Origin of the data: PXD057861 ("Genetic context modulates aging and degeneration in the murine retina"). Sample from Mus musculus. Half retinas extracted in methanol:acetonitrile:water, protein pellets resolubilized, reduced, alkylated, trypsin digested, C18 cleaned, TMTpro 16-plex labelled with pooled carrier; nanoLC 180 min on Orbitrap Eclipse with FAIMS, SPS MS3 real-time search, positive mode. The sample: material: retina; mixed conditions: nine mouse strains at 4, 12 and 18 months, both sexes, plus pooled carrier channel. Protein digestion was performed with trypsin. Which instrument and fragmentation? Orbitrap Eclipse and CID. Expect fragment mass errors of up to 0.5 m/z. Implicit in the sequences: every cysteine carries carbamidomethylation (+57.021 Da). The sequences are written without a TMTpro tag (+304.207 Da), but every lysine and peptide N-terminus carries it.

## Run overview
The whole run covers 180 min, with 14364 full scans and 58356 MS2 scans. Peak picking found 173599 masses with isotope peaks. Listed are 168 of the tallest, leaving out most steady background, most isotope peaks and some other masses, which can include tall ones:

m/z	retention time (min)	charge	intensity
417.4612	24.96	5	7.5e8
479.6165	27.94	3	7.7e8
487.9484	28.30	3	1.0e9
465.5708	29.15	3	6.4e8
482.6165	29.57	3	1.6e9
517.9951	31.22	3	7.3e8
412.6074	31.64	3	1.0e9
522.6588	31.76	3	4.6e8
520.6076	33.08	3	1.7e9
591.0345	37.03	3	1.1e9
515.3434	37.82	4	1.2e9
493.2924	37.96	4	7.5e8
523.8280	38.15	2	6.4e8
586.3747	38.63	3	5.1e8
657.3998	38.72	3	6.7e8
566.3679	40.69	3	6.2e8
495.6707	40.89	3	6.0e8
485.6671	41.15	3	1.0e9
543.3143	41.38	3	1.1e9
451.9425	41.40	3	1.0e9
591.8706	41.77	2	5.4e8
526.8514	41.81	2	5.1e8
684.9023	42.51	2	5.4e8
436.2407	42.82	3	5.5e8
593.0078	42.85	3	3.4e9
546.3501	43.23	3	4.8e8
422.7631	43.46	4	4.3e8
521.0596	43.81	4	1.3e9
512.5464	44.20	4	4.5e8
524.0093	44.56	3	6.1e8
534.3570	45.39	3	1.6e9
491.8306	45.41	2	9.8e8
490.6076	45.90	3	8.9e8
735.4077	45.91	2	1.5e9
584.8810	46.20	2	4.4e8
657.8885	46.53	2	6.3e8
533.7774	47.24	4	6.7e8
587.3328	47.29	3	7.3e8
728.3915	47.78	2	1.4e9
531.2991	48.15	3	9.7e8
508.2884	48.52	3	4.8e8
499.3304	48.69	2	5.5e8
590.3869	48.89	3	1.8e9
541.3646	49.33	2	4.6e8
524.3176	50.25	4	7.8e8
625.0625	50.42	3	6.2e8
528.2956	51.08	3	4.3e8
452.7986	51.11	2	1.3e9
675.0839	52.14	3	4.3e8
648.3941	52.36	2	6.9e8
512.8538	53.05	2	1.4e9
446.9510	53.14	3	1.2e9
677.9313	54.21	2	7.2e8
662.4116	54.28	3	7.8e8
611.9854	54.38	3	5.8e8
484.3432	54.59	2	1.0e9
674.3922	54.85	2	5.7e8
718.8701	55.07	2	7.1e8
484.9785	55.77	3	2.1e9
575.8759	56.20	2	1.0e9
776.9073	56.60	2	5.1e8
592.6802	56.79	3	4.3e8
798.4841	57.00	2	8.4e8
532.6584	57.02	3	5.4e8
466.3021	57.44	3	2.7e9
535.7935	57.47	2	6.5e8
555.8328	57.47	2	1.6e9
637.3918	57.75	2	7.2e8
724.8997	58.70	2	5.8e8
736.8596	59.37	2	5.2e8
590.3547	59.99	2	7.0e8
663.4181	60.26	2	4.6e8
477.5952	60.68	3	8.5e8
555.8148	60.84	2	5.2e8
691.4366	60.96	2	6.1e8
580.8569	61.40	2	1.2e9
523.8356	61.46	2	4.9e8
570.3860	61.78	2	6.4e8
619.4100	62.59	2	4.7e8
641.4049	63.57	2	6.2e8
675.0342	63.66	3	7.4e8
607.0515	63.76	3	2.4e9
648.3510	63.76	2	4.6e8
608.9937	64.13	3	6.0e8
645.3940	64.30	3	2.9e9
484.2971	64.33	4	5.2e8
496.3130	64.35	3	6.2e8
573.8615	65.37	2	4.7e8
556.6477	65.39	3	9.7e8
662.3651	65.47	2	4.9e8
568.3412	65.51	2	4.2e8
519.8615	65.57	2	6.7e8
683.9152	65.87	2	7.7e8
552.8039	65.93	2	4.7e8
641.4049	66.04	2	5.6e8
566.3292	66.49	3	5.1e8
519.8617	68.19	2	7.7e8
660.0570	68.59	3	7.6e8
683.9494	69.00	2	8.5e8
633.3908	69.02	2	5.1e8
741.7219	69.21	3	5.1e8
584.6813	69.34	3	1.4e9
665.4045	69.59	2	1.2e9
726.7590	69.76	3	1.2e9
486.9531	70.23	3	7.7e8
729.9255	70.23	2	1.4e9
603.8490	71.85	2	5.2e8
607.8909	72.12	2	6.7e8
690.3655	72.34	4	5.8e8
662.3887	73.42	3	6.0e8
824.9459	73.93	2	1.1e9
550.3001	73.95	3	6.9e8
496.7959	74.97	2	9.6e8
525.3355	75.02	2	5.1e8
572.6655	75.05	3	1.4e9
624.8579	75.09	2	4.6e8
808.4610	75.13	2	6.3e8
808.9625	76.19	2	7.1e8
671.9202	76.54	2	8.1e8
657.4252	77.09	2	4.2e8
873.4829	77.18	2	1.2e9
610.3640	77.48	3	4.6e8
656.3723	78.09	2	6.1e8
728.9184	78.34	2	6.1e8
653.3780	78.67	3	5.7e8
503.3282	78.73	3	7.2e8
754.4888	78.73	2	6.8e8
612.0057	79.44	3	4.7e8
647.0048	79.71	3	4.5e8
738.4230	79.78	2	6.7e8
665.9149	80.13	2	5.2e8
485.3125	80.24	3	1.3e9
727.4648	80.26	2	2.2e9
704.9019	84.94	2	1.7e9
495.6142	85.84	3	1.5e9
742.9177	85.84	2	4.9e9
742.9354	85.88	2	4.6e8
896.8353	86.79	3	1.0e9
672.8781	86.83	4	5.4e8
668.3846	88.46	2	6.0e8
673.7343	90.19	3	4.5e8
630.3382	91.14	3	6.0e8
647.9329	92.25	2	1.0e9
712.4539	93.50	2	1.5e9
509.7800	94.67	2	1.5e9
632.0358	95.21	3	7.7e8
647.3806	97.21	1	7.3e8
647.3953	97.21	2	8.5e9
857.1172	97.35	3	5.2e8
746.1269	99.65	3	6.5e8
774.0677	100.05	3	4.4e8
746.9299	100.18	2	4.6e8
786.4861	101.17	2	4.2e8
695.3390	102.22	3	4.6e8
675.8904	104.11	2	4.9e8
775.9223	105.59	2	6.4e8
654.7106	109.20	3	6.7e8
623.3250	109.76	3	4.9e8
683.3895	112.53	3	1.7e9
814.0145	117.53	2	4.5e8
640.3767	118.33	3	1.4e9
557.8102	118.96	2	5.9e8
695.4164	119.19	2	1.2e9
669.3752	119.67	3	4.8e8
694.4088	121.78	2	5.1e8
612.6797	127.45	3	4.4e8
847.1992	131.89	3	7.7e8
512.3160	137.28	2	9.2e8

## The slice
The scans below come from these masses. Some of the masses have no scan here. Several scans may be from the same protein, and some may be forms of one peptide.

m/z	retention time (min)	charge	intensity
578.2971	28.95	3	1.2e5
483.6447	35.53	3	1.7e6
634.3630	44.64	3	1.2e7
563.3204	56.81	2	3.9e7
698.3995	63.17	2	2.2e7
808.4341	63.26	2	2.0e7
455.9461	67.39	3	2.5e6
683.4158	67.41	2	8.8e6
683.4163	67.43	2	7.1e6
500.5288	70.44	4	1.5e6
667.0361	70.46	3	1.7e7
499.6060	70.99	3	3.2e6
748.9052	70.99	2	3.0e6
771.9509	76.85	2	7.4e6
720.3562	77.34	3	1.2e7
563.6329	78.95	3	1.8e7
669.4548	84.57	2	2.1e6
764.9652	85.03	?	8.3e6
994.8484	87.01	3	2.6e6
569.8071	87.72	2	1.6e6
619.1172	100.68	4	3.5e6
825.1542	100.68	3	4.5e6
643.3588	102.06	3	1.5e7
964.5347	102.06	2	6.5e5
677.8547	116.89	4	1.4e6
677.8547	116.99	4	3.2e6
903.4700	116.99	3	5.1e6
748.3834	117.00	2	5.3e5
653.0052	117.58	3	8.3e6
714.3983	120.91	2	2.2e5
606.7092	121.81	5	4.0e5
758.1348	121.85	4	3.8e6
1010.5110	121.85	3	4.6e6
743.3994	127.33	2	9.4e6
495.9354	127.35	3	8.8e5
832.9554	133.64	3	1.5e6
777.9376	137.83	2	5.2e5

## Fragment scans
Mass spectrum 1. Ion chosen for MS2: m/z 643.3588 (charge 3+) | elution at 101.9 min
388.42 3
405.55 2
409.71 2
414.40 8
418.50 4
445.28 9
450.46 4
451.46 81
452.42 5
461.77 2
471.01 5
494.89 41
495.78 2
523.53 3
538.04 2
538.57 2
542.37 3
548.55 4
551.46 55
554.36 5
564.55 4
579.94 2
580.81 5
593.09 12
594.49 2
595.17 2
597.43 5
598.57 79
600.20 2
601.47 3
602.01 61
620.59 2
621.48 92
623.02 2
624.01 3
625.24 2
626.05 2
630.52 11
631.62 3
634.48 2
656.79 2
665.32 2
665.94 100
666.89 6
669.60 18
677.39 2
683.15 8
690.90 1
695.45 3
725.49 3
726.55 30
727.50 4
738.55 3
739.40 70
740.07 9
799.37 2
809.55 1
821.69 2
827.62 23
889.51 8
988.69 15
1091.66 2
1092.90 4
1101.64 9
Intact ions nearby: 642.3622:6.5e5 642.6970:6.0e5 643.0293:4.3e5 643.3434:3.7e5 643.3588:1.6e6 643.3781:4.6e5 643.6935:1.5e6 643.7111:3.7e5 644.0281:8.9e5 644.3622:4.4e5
Best candidate: GADPEDVITGAFK
Assignment confidence: 99%
Ion assignments: y5 2+ = 414.40, b6 2+ = 445.28, y1 = 451.46, y1 M+1 = 452.42, y6 2+ = 471.01, b7 2+ = 494.89, b8-H2O 2+ = 542.37, b3 = 548.55, b8 2+ = 551.46, b9-H2O 2+ = 593.09, y2 = 598.57, b9 2+ = 602.01, b10-H2O 2+ = 621.48, b10 2+ = 630.52, b11 2+ = 665.94, y3 = 669.60, y4 = 726.55, y4 M+1 = 727.50, b12 2+ = 739.40, y5 = 827.62, b6 = 889.51, b7 = 988.69, b8 = 1101.64

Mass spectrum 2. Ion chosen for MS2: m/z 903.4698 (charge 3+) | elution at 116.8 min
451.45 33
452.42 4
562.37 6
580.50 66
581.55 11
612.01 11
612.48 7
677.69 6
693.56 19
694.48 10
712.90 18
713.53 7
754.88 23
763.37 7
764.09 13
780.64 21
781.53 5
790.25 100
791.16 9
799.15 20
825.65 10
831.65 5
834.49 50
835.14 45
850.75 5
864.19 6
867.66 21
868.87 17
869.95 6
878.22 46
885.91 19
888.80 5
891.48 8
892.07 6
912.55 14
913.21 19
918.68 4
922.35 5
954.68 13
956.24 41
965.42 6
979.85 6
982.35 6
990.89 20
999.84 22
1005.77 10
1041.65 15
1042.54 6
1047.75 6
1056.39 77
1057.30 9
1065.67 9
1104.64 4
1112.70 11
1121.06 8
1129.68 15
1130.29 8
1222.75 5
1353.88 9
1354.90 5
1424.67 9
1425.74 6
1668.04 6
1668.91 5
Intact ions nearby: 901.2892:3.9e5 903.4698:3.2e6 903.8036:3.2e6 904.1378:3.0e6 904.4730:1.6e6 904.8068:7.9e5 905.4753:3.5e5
Best candidate: VALDFENEMATAASSSSLEK
Assignment confidence: 99%
Ion assignments: y1 = 451.45, y1 M+1 = 452.42, y2 = 580.50, y2 M+1 = 581.55, b8 2+ = 612.01, y3 = 693.56, y3 M+1 = 694.48, b10 2+ = 712.90, y4 = 780.64, y4 M+1 = 781.53, b12-H2O 2+ = 790.25, b12 2+ = 799.15, b13-H2O 2+ = 825.65, b13 2+ = 834.49, y5 = 867.66, b14 2+ = 878.22, b15-H2O 2+ = 912.55, y6 = 954.68, b16-H2O 2+ = 956.24, b6 = 979.85, b17-H2O 2+ = 999.84, y7 = 1041.65, y7 M+1 = 1042.54, b18-H2O 2+ = 1056.39, y8 = 1112.70, b19 2+ = 1129.68, b8 = 1222.75, b9 = 1353.88, b9 M+1 = 1354.90, b13 = 1668.04, b13 M+1 = 1668.91

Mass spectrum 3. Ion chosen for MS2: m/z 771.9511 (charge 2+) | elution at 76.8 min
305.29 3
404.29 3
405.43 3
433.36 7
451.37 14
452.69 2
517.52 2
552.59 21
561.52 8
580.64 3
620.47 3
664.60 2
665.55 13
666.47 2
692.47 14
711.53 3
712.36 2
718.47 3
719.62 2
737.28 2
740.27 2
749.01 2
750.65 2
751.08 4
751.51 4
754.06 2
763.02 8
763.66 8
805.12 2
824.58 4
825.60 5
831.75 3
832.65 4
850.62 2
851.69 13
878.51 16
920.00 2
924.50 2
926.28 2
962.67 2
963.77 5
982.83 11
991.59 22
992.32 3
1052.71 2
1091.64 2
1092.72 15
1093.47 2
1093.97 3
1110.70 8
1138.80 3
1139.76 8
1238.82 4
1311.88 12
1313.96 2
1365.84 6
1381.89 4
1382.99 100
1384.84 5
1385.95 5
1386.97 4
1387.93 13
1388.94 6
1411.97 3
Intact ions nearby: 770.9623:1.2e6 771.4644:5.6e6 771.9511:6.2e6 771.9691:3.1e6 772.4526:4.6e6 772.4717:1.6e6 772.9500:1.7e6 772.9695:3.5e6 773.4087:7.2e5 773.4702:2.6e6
Best candidate: QQMWITK
Assignment confidence: 99%
Ion assignments: y1 = 451.37, y2 = 552.59, b2 = 561.52, y3 = 665.55, y3 M+1 = 666.47, b3 = 692.47, p-H2O 2+ = 763.02, a4 = 850.62, y4 = 851.69, b4 = 878.51, y5 = 982.83, b5 = 991.59, b6 = 1092.72, y6 = 1110.70

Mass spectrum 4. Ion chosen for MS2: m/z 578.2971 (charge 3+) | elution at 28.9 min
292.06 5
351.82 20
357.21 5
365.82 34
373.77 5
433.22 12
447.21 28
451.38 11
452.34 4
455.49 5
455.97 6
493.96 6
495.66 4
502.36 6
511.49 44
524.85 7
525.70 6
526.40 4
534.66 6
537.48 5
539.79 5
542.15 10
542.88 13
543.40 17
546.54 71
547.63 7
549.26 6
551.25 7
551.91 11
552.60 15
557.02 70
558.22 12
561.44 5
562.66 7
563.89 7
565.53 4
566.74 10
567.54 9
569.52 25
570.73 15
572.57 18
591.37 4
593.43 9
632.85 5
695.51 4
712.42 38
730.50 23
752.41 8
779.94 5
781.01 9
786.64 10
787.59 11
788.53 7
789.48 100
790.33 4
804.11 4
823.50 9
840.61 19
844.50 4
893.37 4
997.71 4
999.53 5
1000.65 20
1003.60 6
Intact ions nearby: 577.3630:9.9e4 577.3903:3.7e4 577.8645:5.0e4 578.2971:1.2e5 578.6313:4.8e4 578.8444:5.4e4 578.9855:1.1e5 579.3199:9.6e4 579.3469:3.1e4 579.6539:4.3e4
Best candidate: CQHYQCTK
Assignment confidence: 99%
Ion assignments: b3 2+ = 365.82, b4 2+ = 447.21, y1 = 451.38, y1 M+1 = 452.34, b5 2+ = 511.49, y2 = 552.60, p-H2O 3+ = 572.57, b6 2+ = 591.37, b2 = 593.43, y3 = 712.42, b3 = 730.50, y4-NH3 = 823.50, y4 = 840.61, b4 = 893.37

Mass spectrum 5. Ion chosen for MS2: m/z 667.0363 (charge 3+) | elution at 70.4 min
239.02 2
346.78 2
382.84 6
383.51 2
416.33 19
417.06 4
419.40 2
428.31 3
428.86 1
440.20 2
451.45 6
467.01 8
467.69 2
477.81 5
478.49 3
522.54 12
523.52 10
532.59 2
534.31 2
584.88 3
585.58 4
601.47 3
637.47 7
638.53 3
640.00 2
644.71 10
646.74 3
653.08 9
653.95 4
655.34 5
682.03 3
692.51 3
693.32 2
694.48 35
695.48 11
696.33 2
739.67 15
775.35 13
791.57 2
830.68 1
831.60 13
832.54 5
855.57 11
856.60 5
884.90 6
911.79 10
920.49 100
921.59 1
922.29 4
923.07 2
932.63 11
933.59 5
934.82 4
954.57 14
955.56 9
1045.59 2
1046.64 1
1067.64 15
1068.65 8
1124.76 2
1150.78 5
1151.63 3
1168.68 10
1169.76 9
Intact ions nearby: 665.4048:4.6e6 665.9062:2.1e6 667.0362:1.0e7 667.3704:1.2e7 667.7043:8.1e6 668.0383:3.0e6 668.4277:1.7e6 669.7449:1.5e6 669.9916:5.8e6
Best candidate: NICYVITHGDAK
Assignment confidence: 99%
Ion assignments: y5 2+ = 416.33, b1 = 419.40, y1 = 451.45, y6 2+ = 467.01, y2 = 522.54, b6 2+ = 534.31, b7 2+ = 584.88, y3 = 637.47, y3 M+1 = 638.53, b8-H2O 2+ = 644.71, b9 2+ = 682.03, b3 = 692.51, y4 = 694.48, y4 M+1 = 695.48, b10 2+ = 739.67, b11 2+ = 775.35, y5 = 831.60, y5 M+1 = 832.54, b4 = 855.57, b4 M+1 = 856.60, y6 = 932.63, y6 M+1 = 933.59, b5 = 954.57, b5 M+1 = 955.56, b6 = 1067.64, b6 M+1 = 1068.65, b7-H2O = 1150.78, b7-H2O M+1 = 1151.63, b7 = 1168.68, b7 M+1 = 1169.76

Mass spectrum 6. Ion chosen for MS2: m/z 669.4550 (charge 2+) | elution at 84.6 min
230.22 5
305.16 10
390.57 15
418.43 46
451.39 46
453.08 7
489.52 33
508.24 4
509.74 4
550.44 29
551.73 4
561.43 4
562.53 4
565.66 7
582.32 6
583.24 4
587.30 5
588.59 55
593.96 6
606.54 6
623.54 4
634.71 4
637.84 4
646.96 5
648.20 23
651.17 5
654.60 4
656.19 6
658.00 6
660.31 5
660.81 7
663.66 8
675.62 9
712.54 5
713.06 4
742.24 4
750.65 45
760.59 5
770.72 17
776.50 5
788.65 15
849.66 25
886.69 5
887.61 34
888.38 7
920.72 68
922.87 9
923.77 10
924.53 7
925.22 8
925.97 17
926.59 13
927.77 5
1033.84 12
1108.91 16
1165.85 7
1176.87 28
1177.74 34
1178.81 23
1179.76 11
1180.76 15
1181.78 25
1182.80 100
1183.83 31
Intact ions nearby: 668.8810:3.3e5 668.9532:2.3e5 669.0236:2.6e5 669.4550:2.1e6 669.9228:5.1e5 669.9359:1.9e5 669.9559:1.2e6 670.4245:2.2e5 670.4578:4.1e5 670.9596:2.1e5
Best candidate: LAVSLVK
Assignment confidence: 90%
Ion assignments: b1 = 418.43, y1 = 451.39, b2 = 489.52, y2 = 550.44, b3 = 588.59, y3 = 663.66, b4 = 675.62, y4 = 750.65, a5 = 760.59, b5-H2O = 770.72, b5 = 788.65, y5 = 849.66, b6 = 887.61, y6 = 920.72

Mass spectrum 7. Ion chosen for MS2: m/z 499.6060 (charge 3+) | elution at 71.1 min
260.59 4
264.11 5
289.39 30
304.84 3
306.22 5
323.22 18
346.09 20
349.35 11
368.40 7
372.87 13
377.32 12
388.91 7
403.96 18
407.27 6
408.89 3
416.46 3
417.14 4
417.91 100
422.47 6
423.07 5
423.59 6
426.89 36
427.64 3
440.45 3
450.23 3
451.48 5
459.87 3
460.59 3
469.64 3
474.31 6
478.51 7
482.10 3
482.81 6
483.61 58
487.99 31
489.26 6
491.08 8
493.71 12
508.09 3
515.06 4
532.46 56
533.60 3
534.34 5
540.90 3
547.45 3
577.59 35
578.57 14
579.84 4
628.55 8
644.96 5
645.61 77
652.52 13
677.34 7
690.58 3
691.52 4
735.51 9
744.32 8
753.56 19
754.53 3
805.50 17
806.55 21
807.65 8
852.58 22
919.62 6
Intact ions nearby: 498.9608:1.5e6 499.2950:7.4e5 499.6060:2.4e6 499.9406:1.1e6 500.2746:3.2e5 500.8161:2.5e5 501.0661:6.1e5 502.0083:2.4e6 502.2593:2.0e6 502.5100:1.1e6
Best candidate: EAFTVIDQNR
Assignment confidence: 99%
Ion assignments: y2 = 289.39, y5 2+ = 323.22, y6 2+ = 372.87, b4 2+ = 377.32, b5-H2O 2+ = 417.91, b5 2+ = 426.89, b6 2+ = 483.61, y8-H2O 2+ = 487.99, p-H2O 3+ = 493.71, y4 or y9 2+ = 532.46, y5 = 645.61, b3 = 652.52, b4-H2O = 735.51, b4 = 753.56, b4 M+1 = 754.53, b5 = 852.58

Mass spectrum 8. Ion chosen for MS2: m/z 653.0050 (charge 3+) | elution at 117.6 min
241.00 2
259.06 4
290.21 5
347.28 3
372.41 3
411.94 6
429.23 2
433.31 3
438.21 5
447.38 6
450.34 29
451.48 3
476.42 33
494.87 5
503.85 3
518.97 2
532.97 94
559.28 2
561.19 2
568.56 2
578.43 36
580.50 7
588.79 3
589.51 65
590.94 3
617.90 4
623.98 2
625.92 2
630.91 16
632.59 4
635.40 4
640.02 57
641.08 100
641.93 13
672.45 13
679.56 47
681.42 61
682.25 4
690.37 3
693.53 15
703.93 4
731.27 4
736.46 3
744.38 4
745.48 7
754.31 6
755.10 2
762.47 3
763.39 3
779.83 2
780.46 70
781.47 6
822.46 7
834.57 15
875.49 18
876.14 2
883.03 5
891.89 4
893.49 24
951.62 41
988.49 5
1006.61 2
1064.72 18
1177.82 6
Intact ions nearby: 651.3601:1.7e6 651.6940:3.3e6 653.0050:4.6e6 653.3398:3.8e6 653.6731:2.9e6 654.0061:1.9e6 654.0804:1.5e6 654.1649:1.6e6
Best candidate: QFLEELLTTQCDR
Assignment confidence: 99%
Ion assignments: y2 = 290.21, y7 2+ = 447.38, y3 = 450.34, y3 M+1 = 451.48, b5 2+ = 476.42, y8-H2O 2+ = 494.87, y8 2+ = 503.85, b6 2+ = 532.97, y4 = 578.43, b2 = 580.50, b7 2+ = 589.51, b8-H2O 2+ = 630.91, b8 2+ = 640.02, y5 = 679.56, b9-H2O 2+ = 681.42, b3 = 693.53, b10-H2O 2+ = 745.48, y6-H2O = 762.47, y6 = 780.46, y6 M+1 = 781.47, b4 = 822.46, b11 2+ = 834.57, y7-H2O = 875.49, b12-H2O 2+ = 883.03, y7 = 893.49, b5 = 951.62, y8 = 1006.61, b6 = 1064.72, b7 = 1177.82

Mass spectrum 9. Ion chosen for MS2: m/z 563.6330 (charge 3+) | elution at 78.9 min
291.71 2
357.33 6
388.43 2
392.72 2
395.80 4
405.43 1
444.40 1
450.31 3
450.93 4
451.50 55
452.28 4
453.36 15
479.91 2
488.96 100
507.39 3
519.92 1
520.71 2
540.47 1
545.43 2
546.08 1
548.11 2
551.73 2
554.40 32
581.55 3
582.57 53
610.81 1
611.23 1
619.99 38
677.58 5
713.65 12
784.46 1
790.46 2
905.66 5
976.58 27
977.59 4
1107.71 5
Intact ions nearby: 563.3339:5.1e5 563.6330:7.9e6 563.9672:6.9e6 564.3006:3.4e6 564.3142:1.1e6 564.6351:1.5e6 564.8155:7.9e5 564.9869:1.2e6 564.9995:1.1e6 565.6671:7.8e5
Best candidate: NEELDAMMK
Assignment confidence: 99%
Ion assignments: y3 2+ = 357.33, b4 2+ = 395.80, y5 2+ = 450.31, y1 = 451.50, b5 2+ = 453.36, b6 2+ = 488.96, b7 2+ = 554.40, y2 = 582.57, b8 2+ = 619.99, b3 = 677.58, y3 = 713.65, b4 = 790.46, b5 = 905.66, b6 = 976.58, b6 M+1 = 977.59, b7 = 1107.71

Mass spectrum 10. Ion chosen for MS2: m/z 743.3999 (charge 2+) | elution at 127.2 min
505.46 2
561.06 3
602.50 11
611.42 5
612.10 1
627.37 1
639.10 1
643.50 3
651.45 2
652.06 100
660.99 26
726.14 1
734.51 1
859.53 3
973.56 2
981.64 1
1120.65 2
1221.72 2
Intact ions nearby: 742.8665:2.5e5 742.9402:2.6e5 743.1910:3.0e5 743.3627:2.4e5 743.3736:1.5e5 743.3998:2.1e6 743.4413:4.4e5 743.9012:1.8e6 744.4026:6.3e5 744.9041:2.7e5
Best candidate: EASGPINFTVF
Assignment confidence: 90%
Ion assignments: b6 = 859.53, b7 = 973.56, b8 = 1120.65, b9 = 1221.72

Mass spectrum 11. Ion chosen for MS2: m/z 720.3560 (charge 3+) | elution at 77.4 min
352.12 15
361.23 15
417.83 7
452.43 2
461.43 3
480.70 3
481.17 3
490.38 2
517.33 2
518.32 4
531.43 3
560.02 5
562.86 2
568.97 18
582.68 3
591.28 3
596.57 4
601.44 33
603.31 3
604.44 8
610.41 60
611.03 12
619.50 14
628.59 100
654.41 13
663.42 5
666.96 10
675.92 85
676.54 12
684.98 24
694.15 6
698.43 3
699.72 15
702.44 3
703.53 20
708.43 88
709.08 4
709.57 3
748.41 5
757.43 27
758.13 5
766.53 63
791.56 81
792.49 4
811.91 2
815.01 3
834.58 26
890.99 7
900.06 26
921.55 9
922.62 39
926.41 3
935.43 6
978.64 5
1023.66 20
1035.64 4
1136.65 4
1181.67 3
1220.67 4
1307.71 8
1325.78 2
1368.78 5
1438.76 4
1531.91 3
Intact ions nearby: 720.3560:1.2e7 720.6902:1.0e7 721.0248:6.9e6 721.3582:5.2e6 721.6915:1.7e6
Best candidate: ANNVMSGGTTMYPGIADR
Assignment confidence: 99%
Ion assignments: y3 = 361.23, b2 = 490.38, y5 = 531.43, b9-H2O 2+ = 560.02, y10 2+ = 562.86, b9 2+ = 568.97, b3 = 604.44, b10-H2O 2+ or y6-H2O = 610.41, b10 2+ = 619.50, y6 = 628.59, y13-H2O 2+ = 654.41, y13 2+ = 663.42, b11-H2O 2+ = 675.92, b11 2+ = 684.98, b4 = 703.53, b12-H2O 2+ = 757.43, b12 2+ = 766.53, y7 = 791.56, y7 M+1 = 792.49, b13 2+ = 815.01, b5 = 834.58, b15 2+ = 900.06, b6 = 921.55, y8 = 922.62, b7 = 978.64, y9 = 1023.66, b8 = 1035.64, b9 = 1136.65, y11 = 1181.67, y13-H2O = 1307.71, y13 = 1325.78, b11 = 1368.78, y14-H2O = 1438.76, b12 = 1531.91

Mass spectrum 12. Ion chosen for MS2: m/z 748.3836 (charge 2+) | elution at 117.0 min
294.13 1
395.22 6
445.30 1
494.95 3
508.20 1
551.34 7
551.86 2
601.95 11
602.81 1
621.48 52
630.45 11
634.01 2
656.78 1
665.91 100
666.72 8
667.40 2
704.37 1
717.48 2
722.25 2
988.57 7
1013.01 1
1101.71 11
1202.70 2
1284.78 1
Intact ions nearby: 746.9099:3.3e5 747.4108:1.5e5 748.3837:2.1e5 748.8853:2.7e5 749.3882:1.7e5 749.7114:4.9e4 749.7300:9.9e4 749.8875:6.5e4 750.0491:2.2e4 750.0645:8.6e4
Against scan 1, this peptide measures about 432.30 Da lighter. Recurring here: scan 1's b7 and b8. Moved by the same mass: that scan's y4 to 294.13 (y3 here), y5 to 395.22 (y4 here).
Best candidate: GADPEDVITGAF
Assignment confidence: 90%
Ion assignments: y3 = 294.13, y4 = 395.22, y5 = 508.20, y7-H2O = 704.37, b7 = 988.57, b8 = 1101.71, b9 = 1202.70

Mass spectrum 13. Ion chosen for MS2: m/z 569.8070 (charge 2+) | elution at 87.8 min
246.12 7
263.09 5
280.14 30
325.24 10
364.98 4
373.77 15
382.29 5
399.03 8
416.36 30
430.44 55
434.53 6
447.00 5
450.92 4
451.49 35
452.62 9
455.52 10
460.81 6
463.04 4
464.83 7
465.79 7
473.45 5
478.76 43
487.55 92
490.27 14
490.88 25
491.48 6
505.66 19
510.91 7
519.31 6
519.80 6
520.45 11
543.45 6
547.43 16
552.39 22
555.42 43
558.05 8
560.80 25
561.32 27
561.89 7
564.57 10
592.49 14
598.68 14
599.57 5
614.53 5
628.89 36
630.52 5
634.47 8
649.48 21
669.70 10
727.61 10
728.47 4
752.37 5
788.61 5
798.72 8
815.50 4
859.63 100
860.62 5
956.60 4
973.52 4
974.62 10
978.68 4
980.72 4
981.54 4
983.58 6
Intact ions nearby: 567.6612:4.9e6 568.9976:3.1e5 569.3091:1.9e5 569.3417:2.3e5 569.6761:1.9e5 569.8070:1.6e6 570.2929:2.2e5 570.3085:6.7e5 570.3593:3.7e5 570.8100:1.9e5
Best candidate: EASGPINF
Assignment confidence: 99%
Ion assignments: y2 = 280.14, y4-NH3 = 473.45, y4 = 490.27, y5 = 547.43, p-H2O 2+ = 560.80, a3 = 564.57, b3 = 592.49, y6 = 634.47, b4 = 649.48, b6 = 859.63, b6 M+1 = 860.62, b7-NH3 = 956.60, b7 = 973.52

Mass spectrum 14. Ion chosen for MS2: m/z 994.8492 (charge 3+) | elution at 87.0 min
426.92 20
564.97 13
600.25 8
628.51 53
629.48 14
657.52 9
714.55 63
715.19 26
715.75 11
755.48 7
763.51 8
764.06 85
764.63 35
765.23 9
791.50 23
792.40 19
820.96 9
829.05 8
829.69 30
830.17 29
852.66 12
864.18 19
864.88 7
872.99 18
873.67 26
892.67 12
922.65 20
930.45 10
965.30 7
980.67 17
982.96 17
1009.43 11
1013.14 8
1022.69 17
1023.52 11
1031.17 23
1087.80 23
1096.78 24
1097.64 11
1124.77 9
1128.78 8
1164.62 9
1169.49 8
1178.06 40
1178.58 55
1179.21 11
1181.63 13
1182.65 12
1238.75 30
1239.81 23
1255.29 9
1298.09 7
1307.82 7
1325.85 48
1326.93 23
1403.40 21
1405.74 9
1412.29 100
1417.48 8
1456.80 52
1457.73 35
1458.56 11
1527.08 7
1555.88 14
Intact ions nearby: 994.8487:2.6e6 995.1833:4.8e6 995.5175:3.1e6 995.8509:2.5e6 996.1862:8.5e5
Compared with scan 11, the neutral mass is about 823.48 Da heavier. The peaks in common include that scan's y6, y7, y8, y11 and y13. Moved by the same mass, divided by the ion's charge: that scan's b4 to 1527.08 (b8 here), b9 2+ to 980.67 (b13 2+ here), b10 2+ to 1031.17 (b14 2+ here), b11 2+ to 1096.78 (b15 2+ here), b12 2+ to 1178.58 (b16 2+ here).
Best candidate: KDLYANNVMSGGTTMYPGIADR
Assignment confidence: 99%
Ion assignments: b2 2+ = 426.92, b4 2+ = 564.97, y6 = 628.51, y6 M+1 = 629.48, b6 2+ = 657.52, b7 2+ = 714.55, b8 2+ = 764.06, y7 = 791.50, b9 2+ = 829.69, b2 = 852.66, y17 2+ or b11-H2O 2+ = 892.67, y8 = 922.65, b12 2+ = 930.45, b13 2+ = 980.67, b14 2+ = 1031.17, b15-H2O 2+ = 1087.80, b15 2+ = 1096.78, y10 = 1124.77, b4 = 1128.78, b16 2+ = 1178.58, y11 = 1181.63, y11 M+1 = 1182.65, y12 = 1238.75, y12 M+1 = 1239.81, b18 2+ = 1255.29, y13-H2O = 1307.82, y13 = 1325.85, y13 M+1 = 1326.93, y14 = 1456.80, y14 M+1 = 1457.73, b8 = 1527.08, y15 = 1555.88

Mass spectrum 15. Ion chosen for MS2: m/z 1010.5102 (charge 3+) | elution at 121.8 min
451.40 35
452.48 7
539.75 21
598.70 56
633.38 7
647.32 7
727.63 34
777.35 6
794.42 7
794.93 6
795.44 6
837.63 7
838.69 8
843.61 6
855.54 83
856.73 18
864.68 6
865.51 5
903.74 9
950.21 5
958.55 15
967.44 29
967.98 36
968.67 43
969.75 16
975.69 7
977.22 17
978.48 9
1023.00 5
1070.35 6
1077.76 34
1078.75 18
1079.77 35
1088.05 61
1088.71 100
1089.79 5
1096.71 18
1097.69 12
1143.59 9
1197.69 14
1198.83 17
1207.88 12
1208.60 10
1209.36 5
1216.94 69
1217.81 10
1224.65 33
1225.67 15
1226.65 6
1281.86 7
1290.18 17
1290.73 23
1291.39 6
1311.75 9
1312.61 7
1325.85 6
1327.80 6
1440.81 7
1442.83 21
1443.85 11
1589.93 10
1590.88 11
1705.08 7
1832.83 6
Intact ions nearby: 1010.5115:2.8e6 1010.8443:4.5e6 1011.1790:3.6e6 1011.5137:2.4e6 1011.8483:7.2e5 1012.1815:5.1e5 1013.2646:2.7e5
Best candidate: AGAEGSSNVFSMFDQTQIQEFK
Assignment confidence: 99%
Ion assignments: y1 = 451.40, y1 M+1 = 452.48, y2 = 598.70, b4 = 633.38, b11-H2O 2+ = 647.32, y3 = 727.63, b6 = 777.35, y10 2+ = 794.42, y4-H2O = 837.63, y4-NH3 = 838.69, y4 = 855.54, y4 M+1 = 856.73, b7 = 864.68, y12 2+ = 903.74, b16-H2O 2+ = 958.55, b16 2+ = 967.44, y5 = 968.67, y5 M+1 = 969.75, y13 2+ = 977.22, b8 = 978.48, b9 = 1077.76, b9 M+1 = 1078.75, b18 2+ = 1088.05, y6 = 1096.71, y6 M+1 = 1097.69, y7 = 1197.69, b20-H2O 2+ = 1207.88, b20 2+ = 1216.94, b10 = 1224.65, b10 M+1 = 1225.67, b21 2+ or y20-H2O 2+ = 1290.18, b11 = 1311.75, b11 M+1 = 1312.61, y8 = 1325.85, y21 2+ = 1327.80, y9 = 1440.81, b12 = 1442.83, b12 M+1 = 1443.85, b13 = 1589.93, b13 M+1 = 1590.88, b14 = 1705.08, b15 = 1832.83

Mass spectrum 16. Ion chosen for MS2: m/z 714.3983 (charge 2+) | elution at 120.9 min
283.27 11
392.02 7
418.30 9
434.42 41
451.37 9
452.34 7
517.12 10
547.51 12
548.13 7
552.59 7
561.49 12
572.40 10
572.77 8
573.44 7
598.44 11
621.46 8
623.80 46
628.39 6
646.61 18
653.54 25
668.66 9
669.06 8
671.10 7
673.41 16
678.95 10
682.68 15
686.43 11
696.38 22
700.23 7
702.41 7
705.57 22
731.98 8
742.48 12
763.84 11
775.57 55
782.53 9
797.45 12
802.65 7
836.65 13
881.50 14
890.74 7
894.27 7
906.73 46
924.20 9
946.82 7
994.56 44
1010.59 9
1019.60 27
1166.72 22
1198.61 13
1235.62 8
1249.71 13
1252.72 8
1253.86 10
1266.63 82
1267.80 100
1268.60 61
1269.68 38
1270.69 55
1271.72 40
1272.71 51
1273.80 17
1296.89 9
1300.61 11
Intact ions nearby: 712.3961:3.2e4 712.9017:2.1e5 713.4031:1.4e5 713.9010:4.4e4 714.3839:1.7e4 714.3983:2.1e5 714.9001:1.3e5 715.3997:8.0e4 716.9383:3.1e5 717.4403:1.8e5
Best candidate: EIVEMLFSR
Assignment confidence: 99%
Ion assignments: y6 2+ = 392.02, b1 = 434.42, b2 = 547.51, b3-H2O = 628.39, b3 = 646.61, y5 = 653.54, p-H2O 2+ = 705.57, b4 = 775.57, y6 = 782.53, y7 = 881.50, b5 = 906.73, y8 = 994.56, b6 = 1019.60, b7 = 1166.72, b8-H2O = 1235.62, b8 = 1253.86

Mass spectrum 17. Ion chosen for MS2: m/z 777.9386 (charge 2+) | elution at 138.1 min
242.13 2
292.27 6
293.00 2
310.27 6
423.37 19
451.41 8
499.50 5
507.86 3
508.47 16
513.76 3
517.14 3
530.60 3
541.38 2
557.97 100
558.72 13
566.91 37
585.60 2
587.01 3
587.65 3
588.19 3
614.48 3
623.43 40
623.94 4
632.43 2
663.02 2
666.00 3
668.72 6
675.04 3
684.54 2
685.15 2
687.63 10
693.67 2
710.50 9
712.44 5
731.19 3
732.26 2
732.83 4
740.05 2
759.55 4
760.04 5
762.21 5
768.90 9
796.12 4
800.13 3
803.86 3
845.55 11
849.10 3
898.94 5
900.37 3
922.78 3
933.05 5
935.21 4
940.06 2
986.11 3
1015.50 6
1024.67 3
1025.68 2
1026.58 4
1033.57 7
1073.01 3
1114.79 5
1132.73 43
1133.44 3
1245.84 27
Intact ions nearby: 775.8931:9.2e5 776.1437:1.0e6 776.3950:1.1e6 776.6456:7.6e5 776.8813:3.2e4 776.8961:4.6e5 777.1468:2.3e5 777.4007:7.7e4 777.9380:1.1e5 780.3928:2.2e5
Best candidate: IQDALSTVLQY
Assignment confidence: 99%
Ion assignments: y2-H2O = 292.27, y2 = 310.27, y3 = 423.37, y5 = 623.43, y6 = 710.50, p-H2O 2+ = 768.90, b5 = 845.55, b7 = 1033.57, b8-H2O = 1114.79, b8 = 1132.73, b9 = 1245.84

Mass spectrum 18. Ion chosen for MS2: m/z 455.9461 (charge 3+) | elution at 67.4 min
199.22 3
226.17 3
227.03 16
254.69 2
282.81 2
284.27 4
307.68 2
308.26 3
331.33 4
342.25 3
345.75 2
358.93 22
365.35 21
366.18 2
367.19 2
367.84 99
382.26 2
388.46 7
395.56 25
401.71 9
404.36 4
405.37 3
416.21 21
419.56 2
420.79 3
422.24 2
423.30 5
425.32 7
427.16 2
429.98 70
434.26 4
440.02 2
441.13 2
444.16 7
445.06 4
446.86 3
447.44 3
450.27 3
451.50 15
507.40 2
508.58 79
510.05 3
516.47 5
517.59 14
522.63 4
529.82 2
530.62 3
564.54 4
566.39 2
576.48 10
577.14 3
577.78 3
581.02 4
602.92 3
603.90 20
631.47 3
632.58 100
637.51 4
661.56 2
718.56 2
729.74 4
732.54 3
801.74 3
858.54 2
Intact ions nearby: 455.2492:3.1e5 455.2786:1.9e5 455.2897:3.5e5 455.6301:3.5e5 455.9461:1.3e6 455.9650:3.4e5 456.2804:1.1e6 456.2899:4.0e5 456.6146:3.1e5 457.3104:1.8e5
Best candidate: VLDPEGK
Assignment confidence: 99%
Ion assignments: y4-H2O 2+ = 358.93, b4 2+ = 365.35, y4 2+ = 367.84, b1 = 404.36, b5 2+ = 429.98, y1 = 451.50, y2 = 508.58, b2 = 517.59, b3 = 632.58, y3 = 637.51, b4 = 729.74

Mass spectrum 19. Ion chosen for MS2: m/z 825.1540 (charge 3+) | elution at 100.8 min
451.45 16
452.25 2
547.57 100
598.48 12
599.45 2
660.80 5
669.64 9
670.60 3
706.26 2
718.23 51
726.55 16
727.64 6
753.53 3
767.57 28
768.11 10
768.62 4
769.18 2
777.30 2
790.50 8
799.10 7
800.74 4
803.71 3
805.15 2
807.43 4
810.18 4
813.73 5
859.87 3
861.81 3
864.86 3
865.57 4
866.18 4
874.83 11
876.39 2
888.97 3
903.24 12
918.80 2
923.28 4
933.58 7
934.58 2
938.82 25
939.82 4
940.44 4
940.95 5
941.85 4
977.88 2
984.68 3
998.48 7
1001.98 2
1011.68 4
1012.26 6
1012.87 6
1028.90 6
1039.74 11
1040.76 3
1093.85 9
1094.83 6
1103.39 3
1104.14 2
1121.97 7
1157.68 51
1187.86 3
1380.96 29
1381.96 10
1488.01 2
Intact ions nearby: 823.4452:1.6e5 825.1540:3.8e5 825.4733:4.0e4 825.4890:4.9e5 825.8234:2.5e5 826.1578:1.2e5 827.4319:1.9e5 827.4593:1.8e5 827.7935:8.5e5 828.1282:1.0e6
Against scan 1, this peptide measures about 545.39 Da heavier. Recurring here: that scan's y1, y2, y3 and y4. Moved by the same mass, divided by the ion's charge: that scan's b3 to 1093.85 (b5 here), b6 2+ to 718.23 (b8 2+ here), b7 2+ to 767.57 (b9 2+ here), b9 2+ to 874.83 (b11 2+ here), b10 2+ to 903.24 (b12 2+ here).
Best candidate: LKGADPEDVITGAFK
Assignment confidence: 99%
Ion assignments: y1 = 451.45, b5 2+ = 547.57, y2 = 598.48, y2 M+1 = 599.45, y3 = 669.64, y3 M+1 = 670.60, b8 2+ = 718.23, y4 = 726.55, y4 M+1 = 727.64, b9 2+ = 767.57, b11 2+ = 874.83, b12 2+ = 903.24, b13 2+ = 938.82, b14 2+ = 1012.26, y14 2+ = 1028.90, y7 = 1039.74, y7 M+1 = 1040.76, b5 = 1093.85, b5 M+1 = 1094.83, y10 = 1380.96, y10 M+1 = 1381.96

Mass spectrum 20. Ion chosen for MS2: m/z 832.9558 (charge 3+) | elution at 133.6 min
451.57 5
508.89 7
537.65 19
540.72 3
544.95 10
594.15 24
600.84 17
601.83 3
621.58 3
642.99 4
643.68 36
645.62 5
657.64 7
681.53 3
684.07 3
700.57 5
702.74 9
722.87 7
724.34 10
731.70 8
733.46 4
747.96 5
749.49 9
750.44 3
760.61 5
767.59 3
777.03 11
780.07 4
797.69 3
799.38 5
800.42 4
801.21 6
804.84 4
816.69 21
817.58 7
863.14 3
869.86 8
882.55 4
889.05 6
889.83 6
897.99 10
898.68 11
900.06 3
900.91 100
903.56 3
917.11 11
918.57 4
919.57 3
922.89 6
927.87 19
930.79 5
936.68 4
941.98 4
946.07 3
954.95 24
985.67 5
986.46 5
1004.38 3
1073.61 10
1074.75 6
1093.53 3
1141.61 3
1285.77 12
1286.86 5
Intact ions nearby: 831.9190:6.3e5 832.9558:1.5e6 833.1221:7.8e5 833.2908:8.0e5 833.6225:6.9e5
Best candidate: no reliable match

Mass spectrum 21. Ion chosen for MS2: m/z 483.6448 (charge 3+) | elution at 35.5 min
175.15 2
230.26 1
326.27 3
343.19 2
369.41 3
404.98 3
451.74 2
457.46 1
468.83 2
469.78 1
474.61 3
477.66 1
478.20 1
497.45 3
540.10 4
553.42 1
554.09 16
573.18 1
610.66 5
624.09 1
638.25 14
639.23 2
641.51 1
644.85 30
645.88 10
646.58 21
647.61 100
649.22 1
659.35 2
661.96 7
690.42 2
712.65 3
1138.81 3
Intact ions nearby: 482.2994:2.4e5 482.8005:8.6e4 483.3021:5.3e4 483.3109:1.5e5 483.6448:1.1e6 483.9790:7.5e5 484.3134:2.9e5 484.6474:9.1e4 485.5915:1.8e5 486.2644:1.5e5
Best candidate: KAQGIPAR
Assignment confidence: 99%
Ion assignments: y1 = 175.15, y3-NH3 = 326.27, b1 2+ = 369.41, b2 2+ = 404.98, b3 2+ = 468.83, b4 2+ = 497.45, b5 2+ = 554.09, b7 2+ = 638.25, y6 = 641.51, y7 = 712.65

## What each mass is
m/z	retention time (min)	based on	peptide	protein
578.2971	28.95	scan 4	CQHYQCTK	Znfx1
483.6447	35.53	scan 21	KAQGIPAR	Cfdp1
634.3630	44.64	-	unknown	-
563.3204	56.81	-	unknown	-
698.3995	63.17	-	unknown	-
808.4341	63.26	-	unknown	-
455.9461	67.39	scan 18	VLDPEGK	Myl11 (or a close relative)
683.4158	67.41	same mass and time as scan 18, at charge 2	VLDPEGK	Myl11 (or a close relative)
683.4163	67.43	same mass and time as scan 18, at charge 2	VLDPEGK	Myl11 (or a close relative)
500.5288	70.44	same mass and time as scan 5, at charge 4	NICYVITHGDAK	Myl11
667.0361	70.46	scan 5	NICYVITHGDAK	Myl11
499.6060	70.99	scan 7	EAFTVIDQNR	Myl11
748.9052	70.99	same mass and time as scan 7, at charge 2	EAFTVIDQNR	Myl11
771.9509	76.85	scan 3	QQMWITK	Acta1
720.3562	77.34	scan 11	ANNVMSGGTTMYPGIADR	Acta1
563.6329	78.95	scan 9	NEELDAMMK	Myl11
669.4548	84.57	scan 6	LAVSLVK	Clcn5 (or a close relative)
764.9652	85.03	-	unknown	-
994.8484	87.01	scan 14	KDLYANNVMSGGTTMYPGIADR	Acta1
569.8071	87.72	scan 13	EASGPINF	Myl11
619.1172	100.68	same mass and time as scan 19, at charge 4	LKGADPEDVITGAFK	Myl11
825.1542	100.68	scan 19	LKGADPEDVITGAFK	Myl11
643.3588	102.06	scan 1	GADPEDVITGAFK	Myl11
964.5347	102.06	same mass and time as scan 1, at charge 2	GADPEDVITGAFK	Myl11
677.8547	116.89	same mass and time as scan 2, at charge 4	VALDFENEMATAASSSSLEK	Acta1 (or a close relative)
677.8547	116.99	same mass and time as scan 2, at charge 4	VALDFENEMATAASSSSLEK	Acta1 (or a close relative)
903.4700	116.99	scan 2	VALDFENEMATAASSSSLEK	Acta1 (or a close relative)
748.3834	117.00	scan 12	GADPEDVITGAF	Myl11
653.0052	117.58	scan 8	QFLEELLTTQCDR	Myl11
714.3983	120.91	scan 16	EIVEMLFSR	Skic2
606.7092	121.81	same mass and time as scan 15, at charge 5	AGAEGSSNVFSMFDQTQIQEFK	Myl11
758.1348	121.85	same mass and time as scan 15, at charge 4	AGAEGSSNVFSMFDQTQIQEFK	Myl11
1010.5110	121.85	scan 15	AGAEGSSNVFSMFDQTQIQEFK	Myl11
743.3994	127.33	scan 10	EASGPINFTVF	Myl11
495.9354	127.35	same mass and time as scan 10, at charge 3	EASGPINFTVF	Myl11
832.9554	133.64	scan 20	unknown	-
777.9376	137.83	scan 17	IQDALSTVLQY	Eif3f

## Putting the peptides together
- Scans 1, 5, 7, 8, 9, 10, 12, 13, 15, 18 and 19: 11 peptides of Myosin regulatory light chain 11 (Myl11, P97457). These scans cover residues 10-41, 64-83, 91-112, 118-130 and 155-166 of its 169 residues. 1 of the peptides could also come from a close relative.
- Scans 2, 3, 11 and 14: 4 peptides of Actin, alpha skeletal muscle (Acta1, P68134). These scans cover residues 221-240, 293-314 and 355-361 of its 377 residues. 1 of the peptides could also come from a close relative.